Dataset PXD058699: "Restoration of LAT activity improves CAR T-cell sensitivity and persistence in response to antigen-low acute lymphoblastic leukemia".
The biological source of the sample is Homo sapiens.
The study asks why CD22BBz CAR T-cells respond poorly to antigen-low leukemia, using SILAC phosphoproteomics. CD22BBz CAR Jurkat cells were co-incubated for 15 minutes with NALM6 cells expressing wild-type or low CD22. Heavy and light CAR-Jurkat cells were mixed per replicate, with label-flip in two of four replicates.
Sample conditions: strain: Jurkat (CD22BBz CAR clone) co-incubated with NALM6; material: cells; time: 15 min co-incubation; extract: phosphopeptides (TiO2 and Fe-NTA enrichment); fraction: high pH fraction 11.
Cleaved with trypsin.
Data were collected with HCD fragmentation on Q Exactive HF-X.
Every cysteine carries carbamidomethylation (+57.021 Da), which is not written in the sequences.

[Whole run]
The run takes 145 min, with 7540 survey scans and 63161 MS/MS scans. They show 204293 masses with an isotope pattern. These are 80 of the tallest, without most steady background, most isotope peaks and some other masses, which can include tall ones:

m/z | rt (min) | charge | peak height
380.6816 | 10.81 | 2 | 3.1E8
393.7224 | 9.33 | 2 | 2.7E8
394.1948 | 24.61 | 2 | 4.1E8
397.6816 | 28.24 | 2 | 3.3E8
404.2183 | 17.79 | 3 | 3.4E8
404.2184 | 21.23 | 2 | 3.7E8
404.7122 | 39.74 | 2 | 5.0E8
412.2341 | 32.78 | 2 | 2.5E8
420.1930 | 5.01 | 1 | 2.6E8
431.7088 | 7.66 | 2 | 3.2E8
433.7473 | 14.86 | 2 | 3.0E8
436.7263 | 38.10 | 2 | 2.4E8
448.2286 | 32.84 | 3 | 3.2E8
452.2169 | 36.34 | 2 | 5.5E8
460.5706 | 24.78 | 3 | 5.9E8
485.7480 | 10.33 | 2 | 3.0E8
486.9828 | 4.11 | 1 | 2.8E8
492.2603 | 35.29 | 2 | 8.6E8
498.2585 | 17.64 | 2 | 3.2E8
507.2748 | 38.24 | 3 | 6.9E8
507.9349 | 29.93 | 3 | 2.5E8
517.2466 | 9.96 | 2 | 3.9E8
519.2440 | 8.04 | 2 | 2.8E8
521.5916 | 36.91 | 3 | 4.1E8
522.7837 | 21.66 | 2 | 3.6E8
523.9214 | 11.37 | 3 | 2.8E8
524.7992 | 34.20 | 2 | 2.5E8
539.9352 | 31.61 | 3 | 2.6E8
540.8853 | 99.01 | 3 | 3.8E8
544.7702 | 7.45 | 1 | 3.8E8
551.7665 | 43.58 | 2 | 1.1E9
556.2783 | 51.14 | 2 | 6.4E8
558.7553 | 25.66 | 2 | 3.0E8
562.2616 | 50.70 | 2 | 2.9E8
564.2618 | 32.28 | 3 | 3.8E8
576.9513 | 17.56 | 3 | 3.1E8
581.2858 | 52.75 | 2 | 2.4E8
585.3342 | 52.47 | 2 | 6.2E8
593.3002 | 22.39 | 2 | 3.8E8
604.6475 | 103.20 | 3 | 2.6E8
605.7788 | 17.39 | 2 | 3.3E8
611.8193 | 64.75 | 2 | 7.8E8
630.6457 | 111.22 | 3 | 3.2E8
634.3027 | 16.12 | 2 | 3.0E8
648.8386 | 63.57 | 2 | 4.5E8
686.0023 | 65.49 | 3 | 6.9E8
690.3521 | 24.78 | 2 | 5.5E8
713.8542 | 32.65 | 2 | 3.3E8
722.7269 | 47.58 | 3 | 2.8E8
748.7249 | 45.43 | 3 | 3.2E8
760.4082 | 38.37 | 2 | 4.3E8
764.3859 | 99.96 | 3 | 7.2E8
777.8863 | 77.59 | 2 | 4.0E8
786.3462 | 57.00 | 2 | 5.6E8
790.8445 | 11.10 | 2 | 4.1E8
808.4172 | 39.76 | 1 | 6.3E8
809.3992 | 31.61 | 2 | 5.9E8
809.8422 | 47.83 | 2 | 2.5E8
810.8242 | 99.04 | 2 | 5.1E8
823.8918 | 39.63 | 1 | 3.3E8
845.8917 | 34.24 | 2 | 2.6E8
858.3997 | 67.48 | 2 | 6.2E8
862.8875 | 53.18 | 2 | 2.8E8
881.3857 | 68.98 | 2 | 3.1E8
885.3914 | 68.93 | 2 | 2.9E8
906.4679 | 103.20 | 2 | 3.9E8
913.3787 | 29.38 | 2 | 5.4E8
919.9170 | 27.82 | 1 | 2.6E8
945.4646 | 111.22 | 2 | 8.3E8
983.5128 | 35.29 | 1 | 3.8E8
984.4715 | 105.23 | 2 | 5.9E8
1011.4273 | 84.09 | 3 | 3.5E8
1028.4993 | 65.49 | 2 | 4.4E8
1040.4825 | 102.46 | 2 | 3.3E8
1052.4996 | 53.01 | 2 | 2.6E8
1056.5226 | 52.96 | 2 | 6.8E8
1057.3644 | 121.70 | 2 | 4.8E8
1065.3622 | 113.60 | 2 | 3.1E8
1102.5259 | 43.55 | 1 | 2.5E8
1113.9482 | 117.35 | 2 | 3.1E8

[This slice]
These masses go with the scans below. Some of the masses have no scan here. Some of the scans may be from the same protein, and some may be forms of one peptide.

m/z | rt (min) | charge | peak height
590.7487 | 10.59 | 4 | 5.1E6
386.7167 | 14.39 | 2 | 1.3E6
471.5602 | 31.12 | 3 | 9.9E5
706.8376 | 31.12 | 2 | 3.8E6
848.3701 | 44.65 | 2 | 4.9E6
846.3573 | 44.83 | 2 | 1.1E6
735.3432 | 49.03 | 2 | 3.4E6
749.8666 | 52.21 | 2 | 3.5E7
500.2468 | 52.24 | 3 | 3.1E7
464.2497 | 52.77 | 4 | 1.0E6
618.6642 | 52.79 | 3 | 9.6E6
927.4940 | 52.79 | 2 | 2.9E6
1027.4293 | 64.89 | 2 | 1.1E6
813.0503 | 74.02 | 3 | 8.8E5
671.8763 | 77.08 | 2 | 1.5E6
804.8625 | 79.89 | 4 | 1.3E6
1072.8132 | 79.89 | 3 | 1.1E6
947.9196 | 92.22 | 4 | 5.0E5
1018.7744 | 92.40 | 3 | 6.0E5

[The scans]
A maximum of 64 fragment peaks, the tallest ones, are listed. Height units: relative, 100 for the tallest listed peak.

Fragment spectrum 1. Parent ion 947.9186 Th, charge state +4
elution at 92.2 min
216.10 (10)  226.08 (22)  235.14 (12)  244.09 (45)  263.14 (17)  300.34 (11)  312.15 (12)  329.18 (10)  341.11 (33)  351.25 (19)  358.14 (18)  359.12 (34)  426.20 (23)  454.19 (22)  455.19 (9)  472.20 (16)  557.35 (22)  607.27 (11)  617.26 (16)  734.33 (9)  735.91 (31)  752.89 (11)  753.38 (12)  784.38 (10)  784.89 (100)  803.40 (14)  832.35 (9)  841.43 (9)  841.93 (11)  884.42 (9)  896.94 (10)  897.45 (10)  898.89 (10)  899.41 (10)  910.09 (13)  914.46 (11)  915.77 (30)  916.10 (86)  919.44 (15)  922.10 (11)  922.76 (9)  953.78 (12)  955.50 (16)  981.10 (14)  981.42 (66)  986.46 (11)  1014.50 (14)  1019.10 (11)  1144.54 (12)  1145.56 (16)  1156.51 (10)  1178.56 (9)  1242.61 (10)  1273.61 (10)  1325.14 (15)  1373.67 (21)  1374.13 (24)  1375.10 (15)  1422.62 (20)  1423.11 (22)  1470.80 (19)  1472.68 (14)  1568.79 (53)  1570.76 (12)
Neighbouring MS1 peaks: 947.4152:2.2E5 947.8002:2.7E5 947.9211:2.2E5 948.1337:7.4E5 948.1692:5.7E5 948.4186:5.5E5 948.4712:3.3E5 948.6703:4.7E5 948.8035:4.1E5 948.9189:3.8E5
Putative peptide: ENDLYVLPPLQEEEK[Label:2H(4)]HS[Phospho]S[Phospho]EEEDEK[Label:2H(4)]EWQER[Label:13C(6)] (strong, 90%)
From: DNA excision repair protein ERCC-5 (ERCC5, P28715)
Ion assignments:
- a2, 216.10
- b2-H2O, 226.08
- b2, 244.09
- b3-H2O, 341.11
- b3, 359.12
- b4-H2O, 454.19
- b4-NH3, 455.19
- b4, 472.20
- b5-H2O, 617.26
- b6, 734.33
- y22+++, 981.42
- y7, 1014.50
- y23+++, 1019.10
- y21-H3PO4++, 1374.13
- y22-H3PO4++, 1422.62
- y21++, 1423.11

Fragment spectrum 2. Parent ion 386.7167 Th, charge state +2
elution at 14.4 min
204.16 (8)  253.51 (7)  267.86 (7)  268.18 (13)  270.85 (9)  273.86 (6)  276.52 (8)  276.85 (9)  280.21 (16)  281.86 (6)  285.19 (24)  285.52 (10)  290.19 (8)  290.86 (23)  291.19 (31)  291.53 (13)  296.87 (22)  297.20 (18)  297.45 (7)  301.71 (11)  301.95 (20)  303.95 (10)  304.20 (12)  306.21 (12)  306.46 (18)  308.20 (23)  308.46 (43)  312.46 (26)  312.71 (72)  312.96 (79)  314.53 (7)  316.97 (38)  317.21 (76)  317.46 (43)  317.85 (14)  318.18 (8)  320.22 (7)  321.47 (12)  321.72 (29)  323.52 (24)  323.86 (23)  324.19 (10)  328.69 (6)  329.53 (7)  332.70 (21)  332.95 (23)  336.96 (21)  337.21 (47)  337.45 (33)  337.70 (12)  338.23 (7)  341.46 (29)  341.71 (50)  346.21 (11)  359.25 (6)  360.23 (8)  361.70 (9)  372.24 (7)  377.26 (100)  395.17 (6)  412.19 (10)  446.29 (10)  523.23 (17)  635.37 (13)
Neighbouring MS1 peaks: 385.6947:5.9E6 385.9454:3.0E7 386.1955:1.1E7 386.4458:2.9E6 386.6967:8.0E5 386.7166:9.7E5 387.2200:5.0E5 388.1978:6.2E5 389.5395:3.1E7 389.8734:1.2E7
Putative peptide: unassigned

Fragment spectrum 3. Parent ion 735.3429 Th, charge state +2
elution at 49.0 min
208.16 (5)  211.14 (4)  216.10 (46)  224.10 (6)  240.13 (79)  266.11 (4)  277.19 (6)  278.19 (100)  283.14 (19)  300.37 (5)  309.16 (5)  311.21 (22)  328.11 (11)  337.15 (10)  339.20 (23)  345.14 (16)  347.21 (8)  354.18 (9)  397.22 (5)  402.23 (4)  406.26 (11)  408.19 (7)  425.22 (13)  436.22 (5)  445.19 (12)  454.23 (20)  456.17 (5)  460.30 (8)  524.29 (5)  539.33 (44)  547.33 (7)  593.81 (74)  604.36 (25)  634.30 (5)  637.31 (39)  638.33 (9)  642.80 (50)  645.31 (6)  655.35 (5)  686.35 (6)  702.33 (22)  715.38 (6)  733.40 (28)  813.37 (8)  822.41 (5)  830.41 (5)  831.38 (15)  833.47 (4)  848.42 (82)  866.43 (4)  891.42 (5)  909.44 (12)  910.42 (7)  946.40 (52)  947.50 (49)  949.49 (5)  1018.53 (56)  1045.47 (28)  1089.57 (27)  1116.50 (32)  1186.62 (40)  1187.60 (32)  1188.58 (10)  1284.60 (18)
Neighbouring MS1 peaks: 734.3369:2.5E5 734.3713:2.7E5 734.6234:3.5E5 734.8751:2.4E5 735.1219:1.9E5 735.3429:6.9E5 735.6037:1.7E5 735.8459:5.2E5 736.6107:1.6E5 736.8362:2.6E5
Putative peptide: NAPAAVDEGSIS[Phospho]PR[Label:13C(6)] (very strong, 99%)
From: DNA excision repair protein ERCC-5 (ERCC5, P28715)
Ion assignments:
- int. APA, 240.13
- b3-NH3, 266.11
- y2, 278.19
- b3, 283.14
- b4-NH3, 337.15
- int. PAAV, 339.20
- y3-H3PO4, 347.21
- b4, 354.18
- a5, 397.22
- b5-NH3, 408.19
- b5, 425.22
- y3, 445.19
- int. PAAVD, 454.23
- y4-H3PO4, 460.30
- y5-H3PO4, 547.33
- y12-H3PO4++, 593.81
- y6-H3PO4, 604.36
- y12++, 642.80
- y5, 645.31
- precursor-H3PO4++, 686.35
- y6, 702.33
- y7-H3PO4, 733.40
- y7-H2O, 813.37
- y8-H3PO4, 848.42
- y8, 946.40
- y10-H3PO4, 1018.53
- y9, 1045.47
- y11-H3PO4, 1089.57
- y10, 1116.50
- y12-H3PO4, 1186.62
- y12, 1284.60

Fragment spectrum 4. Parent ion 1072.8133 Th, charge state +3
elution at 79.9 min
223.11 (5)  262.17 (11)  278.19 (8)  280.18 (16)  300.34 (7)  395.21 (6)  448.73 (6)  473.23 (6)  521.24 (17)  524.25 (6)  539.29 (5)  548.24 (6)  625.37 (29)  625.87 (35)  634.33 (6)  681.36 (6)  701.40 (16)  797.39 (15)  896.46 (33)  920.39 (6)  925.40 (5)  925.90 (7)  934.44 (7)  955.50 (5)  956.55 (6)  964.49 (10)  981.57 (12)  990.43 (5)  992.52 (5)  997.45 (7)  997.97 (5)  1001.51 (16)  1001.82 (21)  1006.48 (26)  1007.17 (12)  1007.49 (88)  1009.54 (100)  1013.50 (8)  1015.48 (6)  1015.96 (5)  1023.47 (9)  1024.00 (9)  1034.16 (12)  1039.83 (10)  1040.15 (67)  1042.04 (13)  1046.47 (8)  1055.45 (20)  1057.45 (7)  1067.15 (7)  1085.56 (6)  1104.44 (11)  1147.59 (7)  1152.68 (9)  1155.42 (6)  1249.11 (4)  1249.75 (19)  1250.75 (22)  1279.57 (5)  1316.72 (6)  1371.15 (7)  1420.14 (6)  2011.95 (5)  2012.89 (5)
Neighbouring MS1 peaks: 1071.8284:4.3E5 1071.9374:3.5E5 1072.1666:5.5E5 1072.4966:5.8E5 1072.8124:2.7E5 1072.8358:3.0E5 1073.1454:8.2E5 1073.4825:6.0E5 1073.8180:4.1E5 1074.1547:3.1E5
Putative peptide: R[Label:13C(6)]ENDLYVLPPLQEEEK[Label:2H(4)]HS[Phospho]S[Phospho]EEEDEK[Label:2H(4)] (very strong, 99%)
From: DNA excision repair protein ERCC-5 (ERCC5, P28715)
Ion assignments:
- y2-H2O, 262.17
- y2, 280.18
- y3, 395.21
- b7++, 448.73
- b4, 521.24
- y4, 524.25
- b5, 634.33
- b6, 797.39
- b7, 896.46
- b8-NH3, 992.52
- b8, 1009.54
- precursor-H3PO4+++, 1040.15
- b17-H2O++, 1042.04
- y17-H3PO4++, 1055.45
- precursor-NH3+++, 1067.15
- b18-H3PO4++, 1085.56
- y17++, 1104.44
- y9-H3PO4, 1155.42
- b11, 1316.72
- b23-H3PO4++, 1420.14
- y16-H3PO4, 2012.89

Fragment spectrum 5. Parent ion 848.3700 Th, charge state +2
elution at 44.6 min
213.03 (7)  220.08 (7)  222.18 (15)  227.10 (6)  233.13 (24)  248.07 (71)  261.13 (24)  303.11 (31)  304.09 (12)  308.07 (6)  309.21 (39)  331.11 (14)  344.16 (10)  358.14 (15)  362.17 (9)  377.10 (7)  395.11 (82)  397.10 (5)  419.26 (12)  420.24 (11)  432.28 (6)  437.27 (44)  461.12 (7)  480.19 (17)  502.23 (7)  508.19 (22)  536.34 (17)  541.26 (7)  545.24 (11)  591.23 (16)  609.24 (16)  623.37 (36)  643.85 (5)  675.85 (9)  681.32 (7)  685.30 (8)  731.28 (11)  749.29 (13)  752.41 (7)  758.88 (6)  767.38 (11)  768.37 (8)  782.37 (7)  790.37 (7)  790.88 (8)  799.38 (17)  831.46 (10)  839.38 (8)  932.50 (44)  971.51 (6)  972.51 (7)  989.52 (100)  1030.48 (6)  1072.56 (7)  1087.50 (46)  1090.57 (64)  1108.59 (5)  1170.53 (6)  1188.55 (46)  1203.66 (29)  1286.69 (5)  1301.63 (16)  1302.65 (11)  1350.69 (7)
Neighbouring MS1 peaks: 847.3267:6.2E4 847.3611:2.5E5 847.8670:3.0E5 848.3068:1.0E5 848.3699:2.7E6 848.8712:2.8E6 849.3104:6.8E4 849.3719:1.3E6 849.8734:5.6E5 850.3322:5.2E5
Putative peptide: SCM[Oxidation]LTGT[Phospho]PESVQSAK[Label:2H(4)] (very strong, 99%)
From: Far upstream element-binding protein 1 (FUBP1, Q96AE4)
Ion assignments:
- a2, 220.08
- y2, 222.18
- int. PE, 227.10
- int. M[Oxidation]L-CO, 233.13
- b2, 248.07
- int. M[Oxidation]L, 261.13
- int. CM[Oxidation], 308.07
- y3, 309.21
- b3-CH4SO, 331.11
- int. M[Oxidation]LT-H2O, 344.16
- int. M[Oxidation]LT, 362.17
- b3-H2O, 377.10
- b3, 395.11
- y4-H2O, 419.26
- y4-NH3, 420.24
- y4, 437.27
- a4, 480.19
- b4, 508.19
- y5, 536.34
- int. PESVQ, 541.26
- b5-CH4SO, 545.24
- b5-H2O, 591.23
- b5, 609.24
- y6, 623.37
- y13-H3PO4++, 675.85
- y7, 752.41
- precursor-H3PO4++, 799.38
- y9-H3PO4, 932.50
- y10-H3PO4, 989.52
- y9, 1030.48
- y10, 1087.50
- y11-H3PO4, 1090.57
- y11-H2O, 1170.53
- y11, 1188.55
- y12-H3PO4, 1203.66
- y12, 1301.63
- y13-H3PO4, 1350.69

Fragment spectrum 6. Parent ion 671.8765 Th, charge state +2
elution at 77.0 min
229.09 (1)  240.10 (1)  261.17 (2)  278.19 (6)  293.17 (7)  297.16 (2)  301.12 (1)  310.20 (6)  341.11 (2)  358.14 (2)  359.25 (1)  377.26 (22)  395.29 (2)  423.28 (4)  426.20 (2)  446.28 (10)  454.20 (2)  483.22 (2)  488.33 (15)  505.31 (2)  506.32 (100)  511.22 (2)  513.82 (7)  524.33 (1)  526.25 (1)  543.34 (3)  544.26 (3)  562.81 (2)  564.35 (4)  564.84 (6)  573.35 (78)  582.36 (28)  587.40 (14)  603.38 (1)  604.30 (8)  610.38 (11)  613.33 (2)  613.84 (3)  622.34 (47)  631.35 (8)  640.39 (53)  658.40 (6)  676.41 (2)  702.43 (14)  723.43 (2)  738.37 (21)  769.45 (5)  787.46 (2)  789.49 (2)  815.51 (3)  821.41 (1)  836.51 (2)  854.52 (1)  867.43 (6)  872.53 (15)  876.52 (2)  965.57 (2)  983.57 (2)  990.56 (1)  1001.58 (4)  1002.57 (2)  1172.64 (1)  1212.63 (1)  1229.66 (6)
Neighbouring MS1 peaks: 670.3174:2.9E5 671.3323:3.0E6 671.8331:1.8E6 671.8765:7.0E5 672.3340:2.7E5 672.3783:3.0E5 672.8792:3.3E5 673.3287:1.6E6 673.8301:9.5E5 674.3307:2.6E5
Putative peptide: IGGNEGIDVPIPR[Label:13C(6)] (very strong, 99%)
From: Far upstream element-binding protein 1 (FUBP1, Q96AE4)
Ion assignments:
- y2-NH3, 261.17
- y2, 278.19
- b5-NH3, 454.20
- y4, 488.33
- b6-NH3, 511.22
- y5, 587.40
- y6, 702.43
- y7, 815.51
- y8-H2O, 854.52
- y8, 872.53
- y9-H2O, 983.57
- y9, 1001.58
- y11, 1172.64
- y12-NH3, 1212.63
- y12, 1229.66

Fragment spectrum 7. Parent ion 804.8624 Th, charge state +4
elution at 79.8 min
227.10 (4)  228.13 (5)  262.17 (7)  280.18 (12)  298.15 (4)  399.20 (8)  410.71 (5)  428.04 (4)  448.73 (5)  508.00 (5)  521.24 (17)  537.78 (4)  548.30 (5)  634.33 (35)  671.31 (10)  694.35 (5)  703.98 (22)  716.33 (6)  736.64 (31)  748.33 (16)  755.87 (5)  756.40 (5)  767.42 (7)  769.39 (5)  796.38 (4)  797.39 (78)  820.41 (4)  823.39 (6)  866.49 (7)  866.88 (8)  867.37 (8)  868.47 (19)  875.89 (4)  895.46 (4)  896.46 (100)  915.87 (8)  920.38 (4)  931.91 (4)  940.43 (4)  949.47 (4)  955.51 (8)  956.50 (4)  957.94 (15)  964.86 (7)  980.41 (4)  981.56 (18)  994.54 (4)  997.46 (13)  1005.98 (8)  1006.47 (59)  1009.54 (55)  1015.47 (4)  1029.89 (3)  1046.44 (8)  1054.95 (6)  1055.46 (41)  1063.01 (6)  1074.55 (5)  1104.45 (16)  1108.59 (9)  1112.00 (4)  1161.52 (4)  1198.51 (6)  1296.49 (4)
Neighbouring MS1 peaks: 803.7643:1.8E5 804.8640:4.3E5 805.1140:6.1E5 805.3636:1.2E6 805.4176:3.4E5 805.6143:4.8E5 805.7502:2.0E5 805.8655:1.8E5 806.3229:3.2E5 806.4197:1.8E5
The same neutral mass as scan 4, in a different charge state and at about the same time. The peaks in common include scan 4's b4, b5, b6, b7, b7++, b8, y2 and y17++.
Putative peptide: R[Label:13C(6)]ENDLYVLPPLQEEEK[Label:2H(4)]HS[Phospho]S[Phospho]EEEDEK[Label:2H(4)] (strong, 90%)
From: DNA excision repair protein ERCC-5 (ERCC5, P28715)
Ion assignments:
- y2-H2O, 262.17
- y2, 280.18
- b6++, 399.20
- b7++, 448.73
- b4, 521.24
- b5, 634.33
- int. PPLQEE, 694.35
- y17+++, 736.64
- a6, 769.39
- b6, 797.39
- b7, 896.46
- b8, 1009.54
- y17-H3PO4++, 1055.46
- y17++, 1104.45
- y18-H3PO4++, 1112.00

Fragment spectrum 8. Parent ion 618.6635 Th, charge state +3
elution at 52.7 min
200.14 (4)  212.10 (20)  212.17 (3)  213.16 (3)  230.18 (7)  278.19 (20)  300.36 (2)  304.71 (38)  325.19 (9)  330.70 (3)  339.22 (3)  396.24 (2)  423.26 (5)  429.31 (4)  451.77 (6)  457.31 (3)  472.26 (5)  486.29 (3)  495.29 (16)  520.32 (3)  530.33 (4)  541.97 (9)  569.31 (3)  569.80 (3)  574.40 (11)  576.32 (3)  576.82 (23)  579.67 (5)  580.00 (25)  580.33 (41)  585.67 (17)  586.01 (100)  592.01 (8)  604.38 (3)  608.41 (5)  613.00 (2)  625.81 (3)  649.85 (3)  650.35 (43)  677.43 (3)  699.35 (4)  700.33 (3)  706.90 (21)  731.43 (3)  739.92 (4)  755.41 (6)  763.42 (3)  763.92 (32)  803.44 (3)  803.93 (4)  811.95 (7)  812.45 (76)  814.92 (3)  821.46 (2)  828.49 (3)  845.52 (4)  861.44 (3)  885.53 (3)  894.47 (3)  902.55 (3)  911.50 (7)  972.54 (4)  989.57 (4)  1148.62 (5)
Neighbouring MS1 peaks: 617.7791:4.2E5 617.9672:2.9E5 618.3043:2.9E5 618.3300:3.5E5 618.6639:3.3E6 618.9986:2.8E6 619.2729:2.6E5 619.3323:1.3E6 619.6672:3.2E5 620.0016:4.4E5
Putative peptide: K[Label:2H(4)]PNIFYSGPAS[Phospho]PAR[Label:13C(6)]PR[Label:13C(6)] (very strong, 99%)
From: ATPase family AAA domain-containing protein 2 (ATAD2, Q6PL18)
Ion assignments:
- int. PN, 212.10
- b2-H2O, 212.17
- b2-NH3, 213.16
- b2, 230.18
- y2, 278.19
- y5++, 304.71
- int. PNI, 325.19
- y6-H3PO4++, 339.22
- y8-H3PO4++, 423.26
- a4, 429.31
- y9-H3PO4++, 451.77
- b4, 457.31
- y8++, 472.26
- y10-H3PO4++, 495.29
- y11-H3PO4++, 576.82
- precursor-H3PO4+++, 586.01
- b5, 604.38
- y5, 608.41
- precursor-NH3+++, 613.00
- y11++, 625.81
- y12-H3PO4++, 650.35
- y6-H3PO4, 677.43
- y12++, 699.35
- y13-H3PO4++, 706.90
- b14-H3PO4++, 739.92
- y14-H3PO4++, 763.92
- y15-H3PO4++, 812.45
- y8-H3PO4, 845.52
- y15++, 861.44
- b8-NH3, 894.47
- y9-H3PO4, 902.55
- b8, 911.50
- y10-H3PO4, 989.57
- b11-H3PO4, 1148.62

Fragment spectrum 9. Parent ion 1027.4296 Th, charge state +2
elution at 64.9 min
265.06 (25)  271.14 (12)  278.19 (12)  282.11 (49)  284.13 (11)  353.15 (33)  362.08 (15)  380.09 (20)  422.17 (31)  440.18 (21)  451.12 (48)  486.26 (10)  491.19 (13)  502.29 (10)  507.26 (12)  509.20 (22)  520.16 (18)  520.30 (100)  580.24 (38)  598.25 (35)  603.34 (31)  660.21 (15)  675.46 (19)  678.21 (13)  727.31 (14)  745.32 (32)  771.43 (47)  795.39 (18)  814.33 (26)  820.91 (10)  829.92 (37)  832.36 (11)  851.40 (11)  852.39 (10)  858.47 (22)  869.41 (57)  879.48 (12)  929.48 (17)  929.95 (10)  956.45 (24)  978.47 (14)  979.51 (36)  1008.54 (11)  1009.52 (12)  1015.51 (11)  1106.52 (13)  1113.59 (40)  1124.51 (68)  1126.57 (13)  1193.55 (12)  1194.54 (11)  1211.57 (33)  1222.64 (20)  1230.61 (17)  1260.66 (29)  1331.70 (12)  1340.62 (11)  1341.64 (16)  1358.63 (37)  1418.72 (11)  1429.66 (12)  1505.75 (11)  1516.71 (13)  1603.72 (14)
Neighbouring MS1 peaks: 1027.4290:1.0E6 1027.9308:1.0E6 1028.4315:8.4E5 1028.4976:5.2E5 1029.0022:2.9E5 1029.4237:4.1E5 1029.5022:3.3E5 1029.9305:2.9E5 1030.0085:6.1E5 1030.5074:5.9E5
Putative peptide: S[Phospho]PDASSAFSPASPAT[Phospho]PNGTK[Label:2H(4)] (very strong, 98%)
From: mRNA export factor GLE1 (GLE1, Q53GS7)
Ion assignments:
- b2, 265.06
- b3-H3PO4, 282.11
- int. PDA, 284.13
- b4-H3PO4, 353.15
- b3-H2O, 362.08
- b3, 380.09
- b5-H3PO4, 440.18
- b4, 451.12
- y5-H2O, 502.29
- y5, 520.30
- b7-H3PO4, 598.25
- y6-H3PO4, 603.34
- b7-H2O, 678.21
- b8-H3PO4, 745.32
- y8-H3PO4, 771.43
- b9-H3PO4, 832.36
- y8-H2O, 851.40
- y8-NH3, 852.39
- y9-H3PO4, 858.47
- y8, 869.41
- y10-H3PO4, 929.48
- y9, 956.45
- y11-H2O, 1106.52
- y12-H3PO4, 1113.59
- y11, 1124.51
- y12-H2O, 1193.55
- y12-NH3, 1194.54
- y12, 1211.57
- y13-H3PO4, 1260.66
- y14-H3PO4, 1331.70
- y13-H2O, 1340.62
- y13, 1358.63
- y15-H3PO4, 1418.72
- y14, 1429.66
- y16-H3PO4, 1505.75
- y15, 1516.71
- y16, 1603.72

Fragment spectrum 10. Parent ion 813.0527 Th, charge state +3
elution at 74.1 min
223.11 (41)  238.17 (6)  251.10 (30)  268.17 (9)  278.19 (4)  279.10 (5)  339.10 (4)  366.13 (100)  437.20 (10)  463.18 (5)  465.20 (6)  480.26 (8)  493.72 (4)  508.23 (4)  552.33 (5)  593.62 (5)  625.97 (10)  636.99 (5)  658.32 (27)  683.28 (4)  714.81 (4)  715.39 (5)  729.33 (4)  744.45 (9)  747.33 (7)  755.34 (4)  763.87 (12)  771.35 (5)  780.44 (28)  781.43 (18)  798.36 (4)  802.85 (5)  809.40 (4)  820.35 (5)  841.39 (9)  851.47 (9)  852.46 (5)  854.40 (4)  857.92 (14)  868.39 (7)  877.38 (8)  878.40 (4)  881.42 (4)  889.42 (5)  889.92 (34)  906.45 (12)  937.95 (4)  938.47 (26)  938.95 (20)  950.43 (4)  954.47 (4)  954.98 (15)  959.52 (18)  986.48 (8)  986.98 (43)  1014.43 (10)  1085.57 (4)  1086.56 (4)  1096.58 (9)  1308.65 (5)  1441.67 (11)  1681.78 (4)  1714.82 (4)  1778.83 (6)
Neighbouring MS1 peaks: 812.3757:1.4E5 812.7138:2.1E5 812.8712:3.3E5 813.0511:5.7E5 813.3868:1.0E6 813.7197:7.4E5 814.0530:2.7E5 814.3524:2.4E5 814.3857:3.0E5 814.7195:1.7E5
Putative peptide: SYDVPPPPM[Oxidation]EPDHPFYSNISK[Label:2H(4)] (very strong, 99%)
From: Phosphoglycerate mutase 1 (PGAM1, P18669) (or a close relative)
Ion assignments:
- a2, 223.11
- y2, 238.17
- b2, 251.10
- int. YD, 279.10
- b3, 366.13
- a4, 437.20
- b4, 465.20
- y8++, 480.26
- y5, 552.33
- y6, 715.39
- y14-CH4SO++, 809.40
- y14++, 841.39
- y15-CH4SO++, 857.92
- y15-NH3++, 881.42
- y15++, 889.92
- y17-CH4SO++, 954.98
- y8, 959.52
- y17++, 986.98
- y9, 1096.58
- y11, 1308.65
- y14, 1681.78
- y15, 1778.83

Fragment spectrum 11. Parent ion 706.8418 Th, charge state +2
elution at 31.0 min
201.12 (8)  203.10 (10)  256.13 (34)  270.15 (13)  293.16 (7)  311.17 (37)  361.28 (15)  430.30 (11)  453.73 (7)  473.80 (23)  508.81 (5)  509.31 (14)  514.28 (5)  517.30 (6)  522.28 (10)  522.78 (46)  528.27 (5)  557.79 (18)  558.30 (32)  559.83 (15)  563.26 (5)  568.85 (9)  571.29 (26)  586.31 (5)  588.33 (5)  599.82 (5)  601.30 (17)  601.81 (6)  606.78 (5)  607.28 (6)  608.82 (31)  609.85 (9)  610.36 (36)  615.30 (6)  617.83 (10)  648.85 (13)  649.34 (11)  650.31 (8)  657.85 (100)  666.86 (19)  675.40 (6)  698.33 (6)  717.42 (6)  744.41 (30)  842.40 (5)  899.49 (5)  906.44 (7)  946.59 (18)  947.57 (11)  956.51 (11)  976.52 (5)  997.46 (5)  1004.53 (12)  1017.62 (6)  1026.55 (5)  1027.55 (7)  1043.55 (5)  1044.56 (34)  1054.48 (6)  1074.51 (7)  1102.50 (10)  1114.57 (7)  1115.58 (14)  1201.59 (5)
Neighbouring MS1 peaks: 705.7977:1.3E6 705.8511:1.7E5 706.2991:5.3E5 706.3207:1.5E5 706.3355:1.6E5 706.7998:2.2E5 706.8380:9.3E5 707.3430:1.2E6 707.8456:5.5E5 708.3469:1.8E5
Putative peptide: LSSAGPR[Label:13C(6)]S[Phospho]PYCK[Label:2H(4)] (strong, 90%)
From: ATPase family AAA domain-containing protein 2 (ATAD2, Q6PL18)
Ion assignments:
- b2, 201.12
- b3-H2O, 270.15
- y2-H2O, 293.16
- y2, 311.17
- y9-H3PO4++, 514.28
- y10-H3PO4++, 557.79
- y9++, 563.26
- y4, 571.29
- y11-H3PO4++, 601.30
- y10++, 606.78
- y10++ M+1, 607.28
- precursor-H3PO4++, 657.85
- b7, 675.40
- b8-H3PO4, 744.41
- b8, 842.40
- y7-H3PO4, 899.49
- y8-H3PO4, 956.51
- y7, 997.46
- b10-H3PO4, 1004.53
- y9-H3PO4, 1027.55
- y8, 1054.48
- a10, 1074.51
- b10, 1102.50
- y10-H3PO4, 1114.57

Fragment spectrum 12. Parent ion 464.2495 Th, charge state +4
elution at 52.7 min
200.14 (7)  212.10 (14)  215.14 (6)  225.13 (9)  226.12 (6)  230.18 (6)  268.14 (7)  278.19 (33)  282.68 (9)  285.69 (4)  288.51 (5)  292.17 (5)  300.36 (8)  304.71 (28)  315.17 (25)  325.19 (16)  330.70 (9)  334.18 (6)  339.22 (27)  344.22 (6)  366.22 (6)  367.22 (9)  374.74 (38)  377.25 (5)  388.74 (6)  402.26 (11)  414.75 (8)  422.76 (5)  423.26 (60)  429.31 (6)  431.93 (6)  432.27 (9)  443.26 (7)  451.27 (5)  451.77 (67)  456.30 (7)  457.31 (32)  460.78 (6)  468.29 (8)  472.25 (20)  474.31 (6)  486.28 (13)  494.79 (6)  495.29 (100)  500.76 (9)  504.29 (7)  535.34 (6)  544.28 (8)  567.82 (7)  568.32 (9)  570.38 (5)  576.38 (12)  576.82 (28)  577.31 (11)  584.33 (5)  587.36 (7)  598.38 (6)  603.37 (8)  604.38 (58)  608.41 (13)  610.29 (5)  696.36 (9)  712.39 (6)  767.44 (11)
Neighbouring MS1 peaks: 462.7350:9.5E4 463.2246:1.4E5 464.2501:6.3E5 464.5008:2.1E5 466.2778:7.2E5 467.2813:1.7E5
The same neutral mass as scan 8, at another charge and at about the same time. Recurring here: that scan's b2, b4, b5, y2, y5, y5++ and y8++.
Putative peptide: K[Label:2H(4)]PNIFYSGPAS[Phospho]PAR[Label:13C(6)]PR[Label:13C(6)] (very strong, 99%)
From: ATPase family AAA domain-containing protein 2 (ATAD2, Q6PL18)
Ion assignments:
- int. PN, 212.10
- int. GPA, 226.12
- b2, 230.18
- y2, 278.19
- y5++, 304.71
- y8+++, 315.17
- int. PNI, 325.19
- y9+++, 334.18
- y6-H3PO4++, 339.22
- y7-H3PO4++, 374.74
- y8-H3PO4++, 423.26
- a4, 429.31
- y9-H3PO4++, 451.77
- b4, 457.31
- y8++, 472.25
- y10-H3PO4++, 495.29
- y9++, 500.76
- y10++, 544.28
- a5, 576.38
- y11-H3PO4++, 576.82
- b5-NH3, 587.36
- b5, 604.38
- y5, 608.41
- b6, 767.44

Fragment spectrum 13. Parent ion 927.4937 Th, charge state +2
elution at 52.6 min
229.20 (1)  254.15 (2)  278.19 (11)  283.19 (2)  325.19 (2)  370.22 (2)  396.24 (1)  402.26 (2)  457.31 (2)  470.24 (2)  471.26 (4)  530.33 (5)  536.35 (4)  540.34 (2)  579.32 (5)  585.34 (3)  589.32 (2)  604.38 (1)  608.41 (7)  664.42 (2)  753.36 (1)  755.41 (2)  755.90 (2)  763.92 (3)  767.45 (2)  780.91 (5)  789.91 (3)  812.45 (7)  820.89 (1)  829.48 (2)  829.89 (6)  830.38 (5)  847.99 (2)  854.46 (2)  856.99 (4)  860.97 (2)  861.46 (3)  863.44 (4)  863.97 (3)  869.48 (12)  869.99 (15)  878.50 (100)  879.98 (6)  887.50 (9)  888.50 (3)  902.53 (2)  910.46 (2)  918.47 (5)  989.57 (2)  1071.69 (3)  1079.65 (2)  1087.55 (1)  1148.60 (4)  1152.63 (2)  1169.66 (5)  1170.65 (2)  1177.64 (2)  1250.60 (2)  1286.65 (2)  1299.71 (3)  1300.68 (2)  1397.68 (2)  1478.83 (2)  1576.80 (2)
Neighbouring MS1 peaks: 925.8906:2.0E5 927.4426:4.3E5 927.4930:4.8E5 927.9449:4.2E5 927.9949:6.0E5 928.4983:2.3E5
Same neutral mass as scan 12, at another charge and at about the same time. The peaks in common include that scan's b4, b5, b6, y2 and y5.
Putative peptide: K[Label:2H(4)]PNIFYSGPAS[Phospho]PAR[Label:13C(6)]PR[Label:13C(6)] (strong, 95%)
From: ATPase family AAA domain-containing protein 2 (ATAD2, Q6PL18)
Ion assignments:
- y2, 278.19
- int. PNI, 325.19
- b4, 457.31
- b5, 604.38
- y5, 608.41
- y14-H3PO4++, 763.92
- b6, 767.45
- y15-H3PO4++, 812.45
- b7, 854.46
- precursor-H3PO4++, 878.50
- y9-H3PO4, 902.53
- precursor-H2O++, 918.47
- y10-H3PO4, 989.57
- y10, 1087.55
- b11-H3PO4, 1148.60
- y11-H3PO4, 1152.63
- y11, 1250.60
- y12-H3PO4, 1299.71
- y12, 1397.68
- b14-H3PO4, 1478.83
- b14, 1576.80

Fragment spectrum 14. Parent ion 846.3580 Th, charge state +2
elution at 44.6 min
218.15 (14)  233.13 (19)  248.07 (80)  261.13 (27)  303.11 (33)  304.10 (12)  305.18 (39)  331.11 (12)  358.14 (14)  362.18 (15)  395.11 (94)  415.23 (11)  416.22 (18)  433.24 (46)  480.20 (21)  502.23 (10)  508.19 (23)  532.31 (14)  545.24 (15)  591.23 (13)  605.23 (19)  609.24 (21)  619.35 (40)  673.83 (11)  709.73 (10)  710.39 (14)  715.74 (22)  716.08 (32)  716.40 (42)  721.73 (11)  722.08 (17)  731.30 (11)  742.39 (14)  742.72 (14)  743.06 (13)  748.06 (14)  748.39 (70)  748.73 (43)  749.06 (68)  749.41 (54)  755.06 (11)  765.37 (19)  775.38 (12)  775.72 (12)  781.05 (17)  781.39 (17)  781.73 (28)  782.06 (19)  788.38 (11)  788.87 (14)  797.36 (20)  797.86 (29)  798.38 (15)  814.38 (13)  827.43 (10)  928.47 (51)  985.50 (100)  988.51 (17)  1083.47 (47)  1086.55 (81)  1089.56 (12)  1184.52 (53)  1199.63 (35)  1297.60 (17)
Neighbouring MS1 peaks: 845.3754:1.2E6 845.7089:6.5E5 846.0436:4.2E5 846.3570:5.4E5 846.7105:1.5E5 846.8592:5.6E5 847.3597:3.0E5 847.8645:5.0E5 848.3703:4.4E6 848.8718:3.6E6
Relative to scan 5, this peptide measures about 4.02 Da lighter. Shared peaks include scan 5's b2, b3, b4 and b5. Shifted by that mass: that scan's y2 to 218.15, y3 to 305.18, y4 to 433.24, y5 to 532.31, y6 to 619.35.
Putative peptide: SCM[Oxidation]LTGT[Phospho]PESVQSAK (very strong, 99%)
From: Far upstream element-binding protein 1 (FUBP1, Q96AE4)
Ion assignments:
- y2, 218.15
- int. M[Oxidation]L-CO, 233.13
- b2, 248.07
- int. M[Oxidation]L, 261.13
- y3, 305.18
- b3-CH4SO, 331.11
- int. M[Oxidation]LT, 362.18
- b3, 395.11
- y4-H2O, 415.23
- y4-NH3, 416.22
- y4, 433.24
- a4, 480.20
- b4, 508.19
- y5, 532.31
- b5-CH4SO, 545.24
- b5-H2O, 591.23
- b5, 609.24
- y6, 619.35
- y13-H3PO4++, 673.83
- y7, 748.39
- precursor-H3PO4++, 797.36
- precursor-H3PO4++ M+1, 797.86
- y8-H2O, 827.43
- y9-H3PO4, 928.47
- y10-H3PO4, 985.50
- y10, 1083.47
- y11-H3PO4, 1086.55
- y11, 1184.52
- y12-H3PO4, 1199.63
- y12, 1297.60

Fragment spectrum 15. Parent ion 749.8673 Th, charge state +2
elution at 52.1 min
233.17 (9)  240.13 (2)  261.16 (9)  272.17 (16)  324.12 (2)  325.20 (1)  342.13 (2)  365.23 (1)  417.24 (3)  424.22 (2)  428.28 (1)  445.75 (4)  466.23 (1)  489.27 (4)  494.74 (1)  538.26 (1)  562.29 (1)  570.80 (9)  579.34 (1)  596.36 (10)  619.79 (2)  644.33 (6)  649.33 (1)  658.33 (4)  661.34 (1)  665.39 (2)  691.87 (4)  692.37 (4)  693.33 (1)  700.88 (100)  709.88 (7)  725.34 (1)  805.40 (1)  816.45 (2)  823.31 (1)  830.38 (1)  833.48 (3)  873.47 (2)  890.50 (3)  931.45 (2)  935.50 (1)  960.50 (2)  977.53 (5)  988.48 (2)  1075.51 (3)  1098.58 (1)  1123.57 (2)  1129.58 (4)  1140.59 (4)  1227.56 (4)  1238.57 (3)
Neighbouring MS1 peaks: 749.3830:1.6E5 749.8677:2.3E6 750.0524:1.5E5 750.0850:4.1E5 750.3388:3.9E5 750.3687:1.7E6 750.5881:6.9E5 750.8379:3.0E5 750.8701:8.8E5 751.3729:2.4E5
Putative peptide: IFYSGPAS[Phospho]PARPR (very strong, 99%)
From: ATPase family AAA domain-containing protein 2 (ATAD2, Q6PL18)
Ion assignments:
- a2, 233.17
- b2, 261.16
- y2, 272.17
- int. PAR, 325.20
- y8-H3PO4++, 417.24
- b3, 424.22
- y3, 428.28
- y9-H3PO4++, 445.75
- y8++, 466.23
- y10-H3PO4++, 489.27
- y9++, 494.74
- y10++, 538.26
- y11-H3PO4++, 570.80
- y5-NH3, 579.34
- y5, 596.36
- y11++, 619.79
- y12-H3PO4++, 644.33
- y6-H3PO4, 665.39
- y12++, 693.33
- precursor-H3PO4++, 700.88
- b8-H3PO4, 805.40
- y8-H3PO4, 833.48
- y9-H3PO4, 890.50
- y8, 931.45
- y10-H3PO4, 977.53
- y9, 988.48
- y10, 1075.51
- b11-H3PO4, 1129.58
- y11-H3PO4, 1140.59
- b11, 1227.56
- y11, 1238.57

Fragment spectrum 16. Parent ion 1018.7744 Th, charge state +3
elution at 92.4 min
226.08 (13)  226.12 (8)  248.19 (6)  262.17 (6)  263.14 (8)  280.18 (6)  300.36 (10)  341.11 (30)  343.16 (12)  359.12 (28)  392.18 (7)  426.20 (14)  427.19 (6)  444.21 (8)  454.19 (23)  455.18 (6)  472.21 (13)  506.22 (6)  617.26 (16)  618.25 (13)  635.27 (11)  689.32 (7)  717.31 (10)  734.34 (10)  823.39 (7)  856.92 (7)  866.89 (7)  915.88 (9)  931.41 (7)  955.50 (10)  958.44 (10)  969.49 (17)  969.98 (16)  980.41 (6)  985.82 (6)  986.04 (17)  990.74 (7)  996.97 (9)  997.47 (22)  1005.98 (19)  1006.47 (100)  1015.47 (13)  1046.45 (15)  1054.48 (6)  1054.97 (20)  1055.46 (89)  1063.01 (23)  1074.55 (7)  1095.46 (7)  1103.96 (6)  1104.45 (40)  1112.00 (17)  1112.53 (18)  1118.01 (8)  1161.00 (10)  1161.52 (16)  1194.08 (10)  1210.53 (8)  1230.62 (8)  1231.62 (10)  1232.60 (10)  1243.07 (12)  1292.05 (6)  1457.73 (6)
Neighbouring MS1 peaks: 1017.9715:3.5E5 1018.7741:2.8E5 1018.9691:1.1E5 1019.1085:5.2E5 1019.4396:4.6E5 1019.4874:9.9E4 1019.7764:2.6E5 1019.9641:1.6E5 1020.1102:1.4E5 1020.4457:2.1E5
Compared with scan 4, this peptide measures about 162.12 Da lighter. Recurring here: scan 4's y2 and y17++. Moved by the same mass: scan 4's b4 to 359.12 (b3 here), b5 to 472.21 (b4 here), b6 to 635.27 (b5 here), b7 to 734.34 (b6 here).
Putative peptide: ENDLYVLPPLQEEEK[Label:2H(4)]HS[Phospho]S[Phospho]EEEDEK[Label:2H(4)] (strong, 90%)
From: DNA excision repair protein ERCC-5 (ERCC5, P28715)
Ion assignments:
- b2-H2O, 226.08
- y2-H2O, 262.17
- int. YV, 263.14
- y2, 280.18
- b3-H2O, 341.11
- int. NDL, 343.16
- b3, 359.12
- int. DLY, 392.18
- a4, 444.21
- b4-H2O, 454.19
- b4-NH3, 455.18
- b4, 472.21
- int. NDLY, 506.22
- b5-H2O, 617.26
- b5-NH3, 618.25
- b5, 635.27
- b6-NH3, 717.31
- b6, 734.34
- b16++, 969.98
- y17-H3PO4++, 1055.46
- y17-H2O++, 1095.46
- y17++, 1104.45
- y18-H3PO4++, 1112.00
- y18++, 1161.00
- y19-H3PO4++, 1161.52
- y19++, 1210.53
- y20-H3PO4++, 1243.07
- y20++, 1292.05

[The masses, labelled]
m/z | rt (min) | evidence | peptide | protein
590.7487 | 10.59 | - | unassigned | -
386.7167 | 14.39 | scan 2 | unassigned | -
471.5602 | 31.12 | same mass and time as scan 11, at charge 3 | LSSAGPR[Label:13C(6)]S[Phospho]PYCK[Label:2H(4)] | ATAD2
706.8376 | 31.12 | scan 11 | LSSAGPR[Label:13C(6)]S[Phospho]PYCK[Label:2H(4)] | ATAD2
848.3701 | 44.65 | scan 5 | SCM[Oxidation]LTGT[Phospho]PESVQSAK[Label:2H(4)] | FUBP1
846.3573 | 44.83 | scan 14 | SCM[Oxidation]LTGT[Phospho]PESVQSAK | FUBP1
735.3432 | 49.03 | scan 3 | NAPAAVDEGSIS[Phospho]PR[Label:13C(6)] | ERCC5
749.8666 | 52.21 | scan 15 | IFYSGPAS[Phospho]PARPR | ATAD2
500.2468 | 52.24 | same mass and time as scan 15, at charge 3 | IFYSGPAS[Phospho]PARPR | ATAD2
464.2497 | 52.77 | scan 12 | K[Label:2H(4)]PNIFYSGPAS[Phospho]PAR[Label:13C(6)]PR[Label:13C(6)] | ATAD2
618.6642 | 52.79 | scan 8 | K[Label:2H(4)]PNIFYSGPAS[Phospho]PAR[Label:13C(6)]PR[Label:13C(6)] | ATAD2
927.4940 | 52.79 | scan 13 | K[Label:2H(4)]PNIFYSGPAS[Phospho]PAR[Label:13C(6)]PR[Label:13C(6)] | ATAD2
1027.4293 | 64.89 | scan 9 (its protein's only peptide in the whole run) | S[Phospho]PDASSAFSPASPAT[Phospho]PNGTK[Label:2H(4)] | GLE1 (rests on one peptide)
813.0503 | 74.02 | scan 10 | SYDVPPPPM[Oxidation]EPDHPFYSNISK[Label:2H(4)] | PGAM1 (or a close relative)
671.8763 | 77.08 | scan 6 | IGGNEGIDVPIPR[Label:13C(6)] | FUBP1
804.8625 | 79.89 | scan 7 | R[Label:13C(6)]ENDLYVLPPLQEEEK[Label:2H(4)]HS[Phospho]S[Phospho]EEEDEK[Label:2H(4)] | ERCC5
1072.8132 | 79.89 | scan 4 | R[Label:13C(6)]ENDLYVLPPLQEEEK[Label:2H(4)]HS[Phospho]S[Phospho]EEEDEK[Label:2H(4)] | ERCC5
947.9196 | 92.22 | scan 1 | ENDLYVLPPLQEEEK[Label:2H(4)]HS[Phospho]S[Phospho]EEEDEK[Label:2H(4)]EWQER[Label:13C(6)] | ERCC5
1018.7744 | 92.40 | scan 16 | ENDLYVLPPLQEEEK[Label:2H(4)]HS[Phospho]S[Phospho]EEEDEK[Label:2H(4)] | ERCC5

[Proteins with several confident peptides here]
- Scans 1, 3, 4, 7 and 16: 4 peptides of DNA excision repair protein ERCC-5 (ERCC5, P28715). These scans cover residues 139-168 and 373-386 of its 1186 residues.
- Scans 5, 6 and 14: 2 peptides of Far upstream element-binding protein 1 (FUBP1, Q96AE4). These scans cover residues 147-161 and 272-284 of its 644 residues.
- Scans 8, 11, 12, 13 and 15: 3 peptides of ATPase family AAA domain-containing protein 2 (ATAD2, Q6PL18). These scans cover residues 317-332 and 335-346 of its 1390 residues.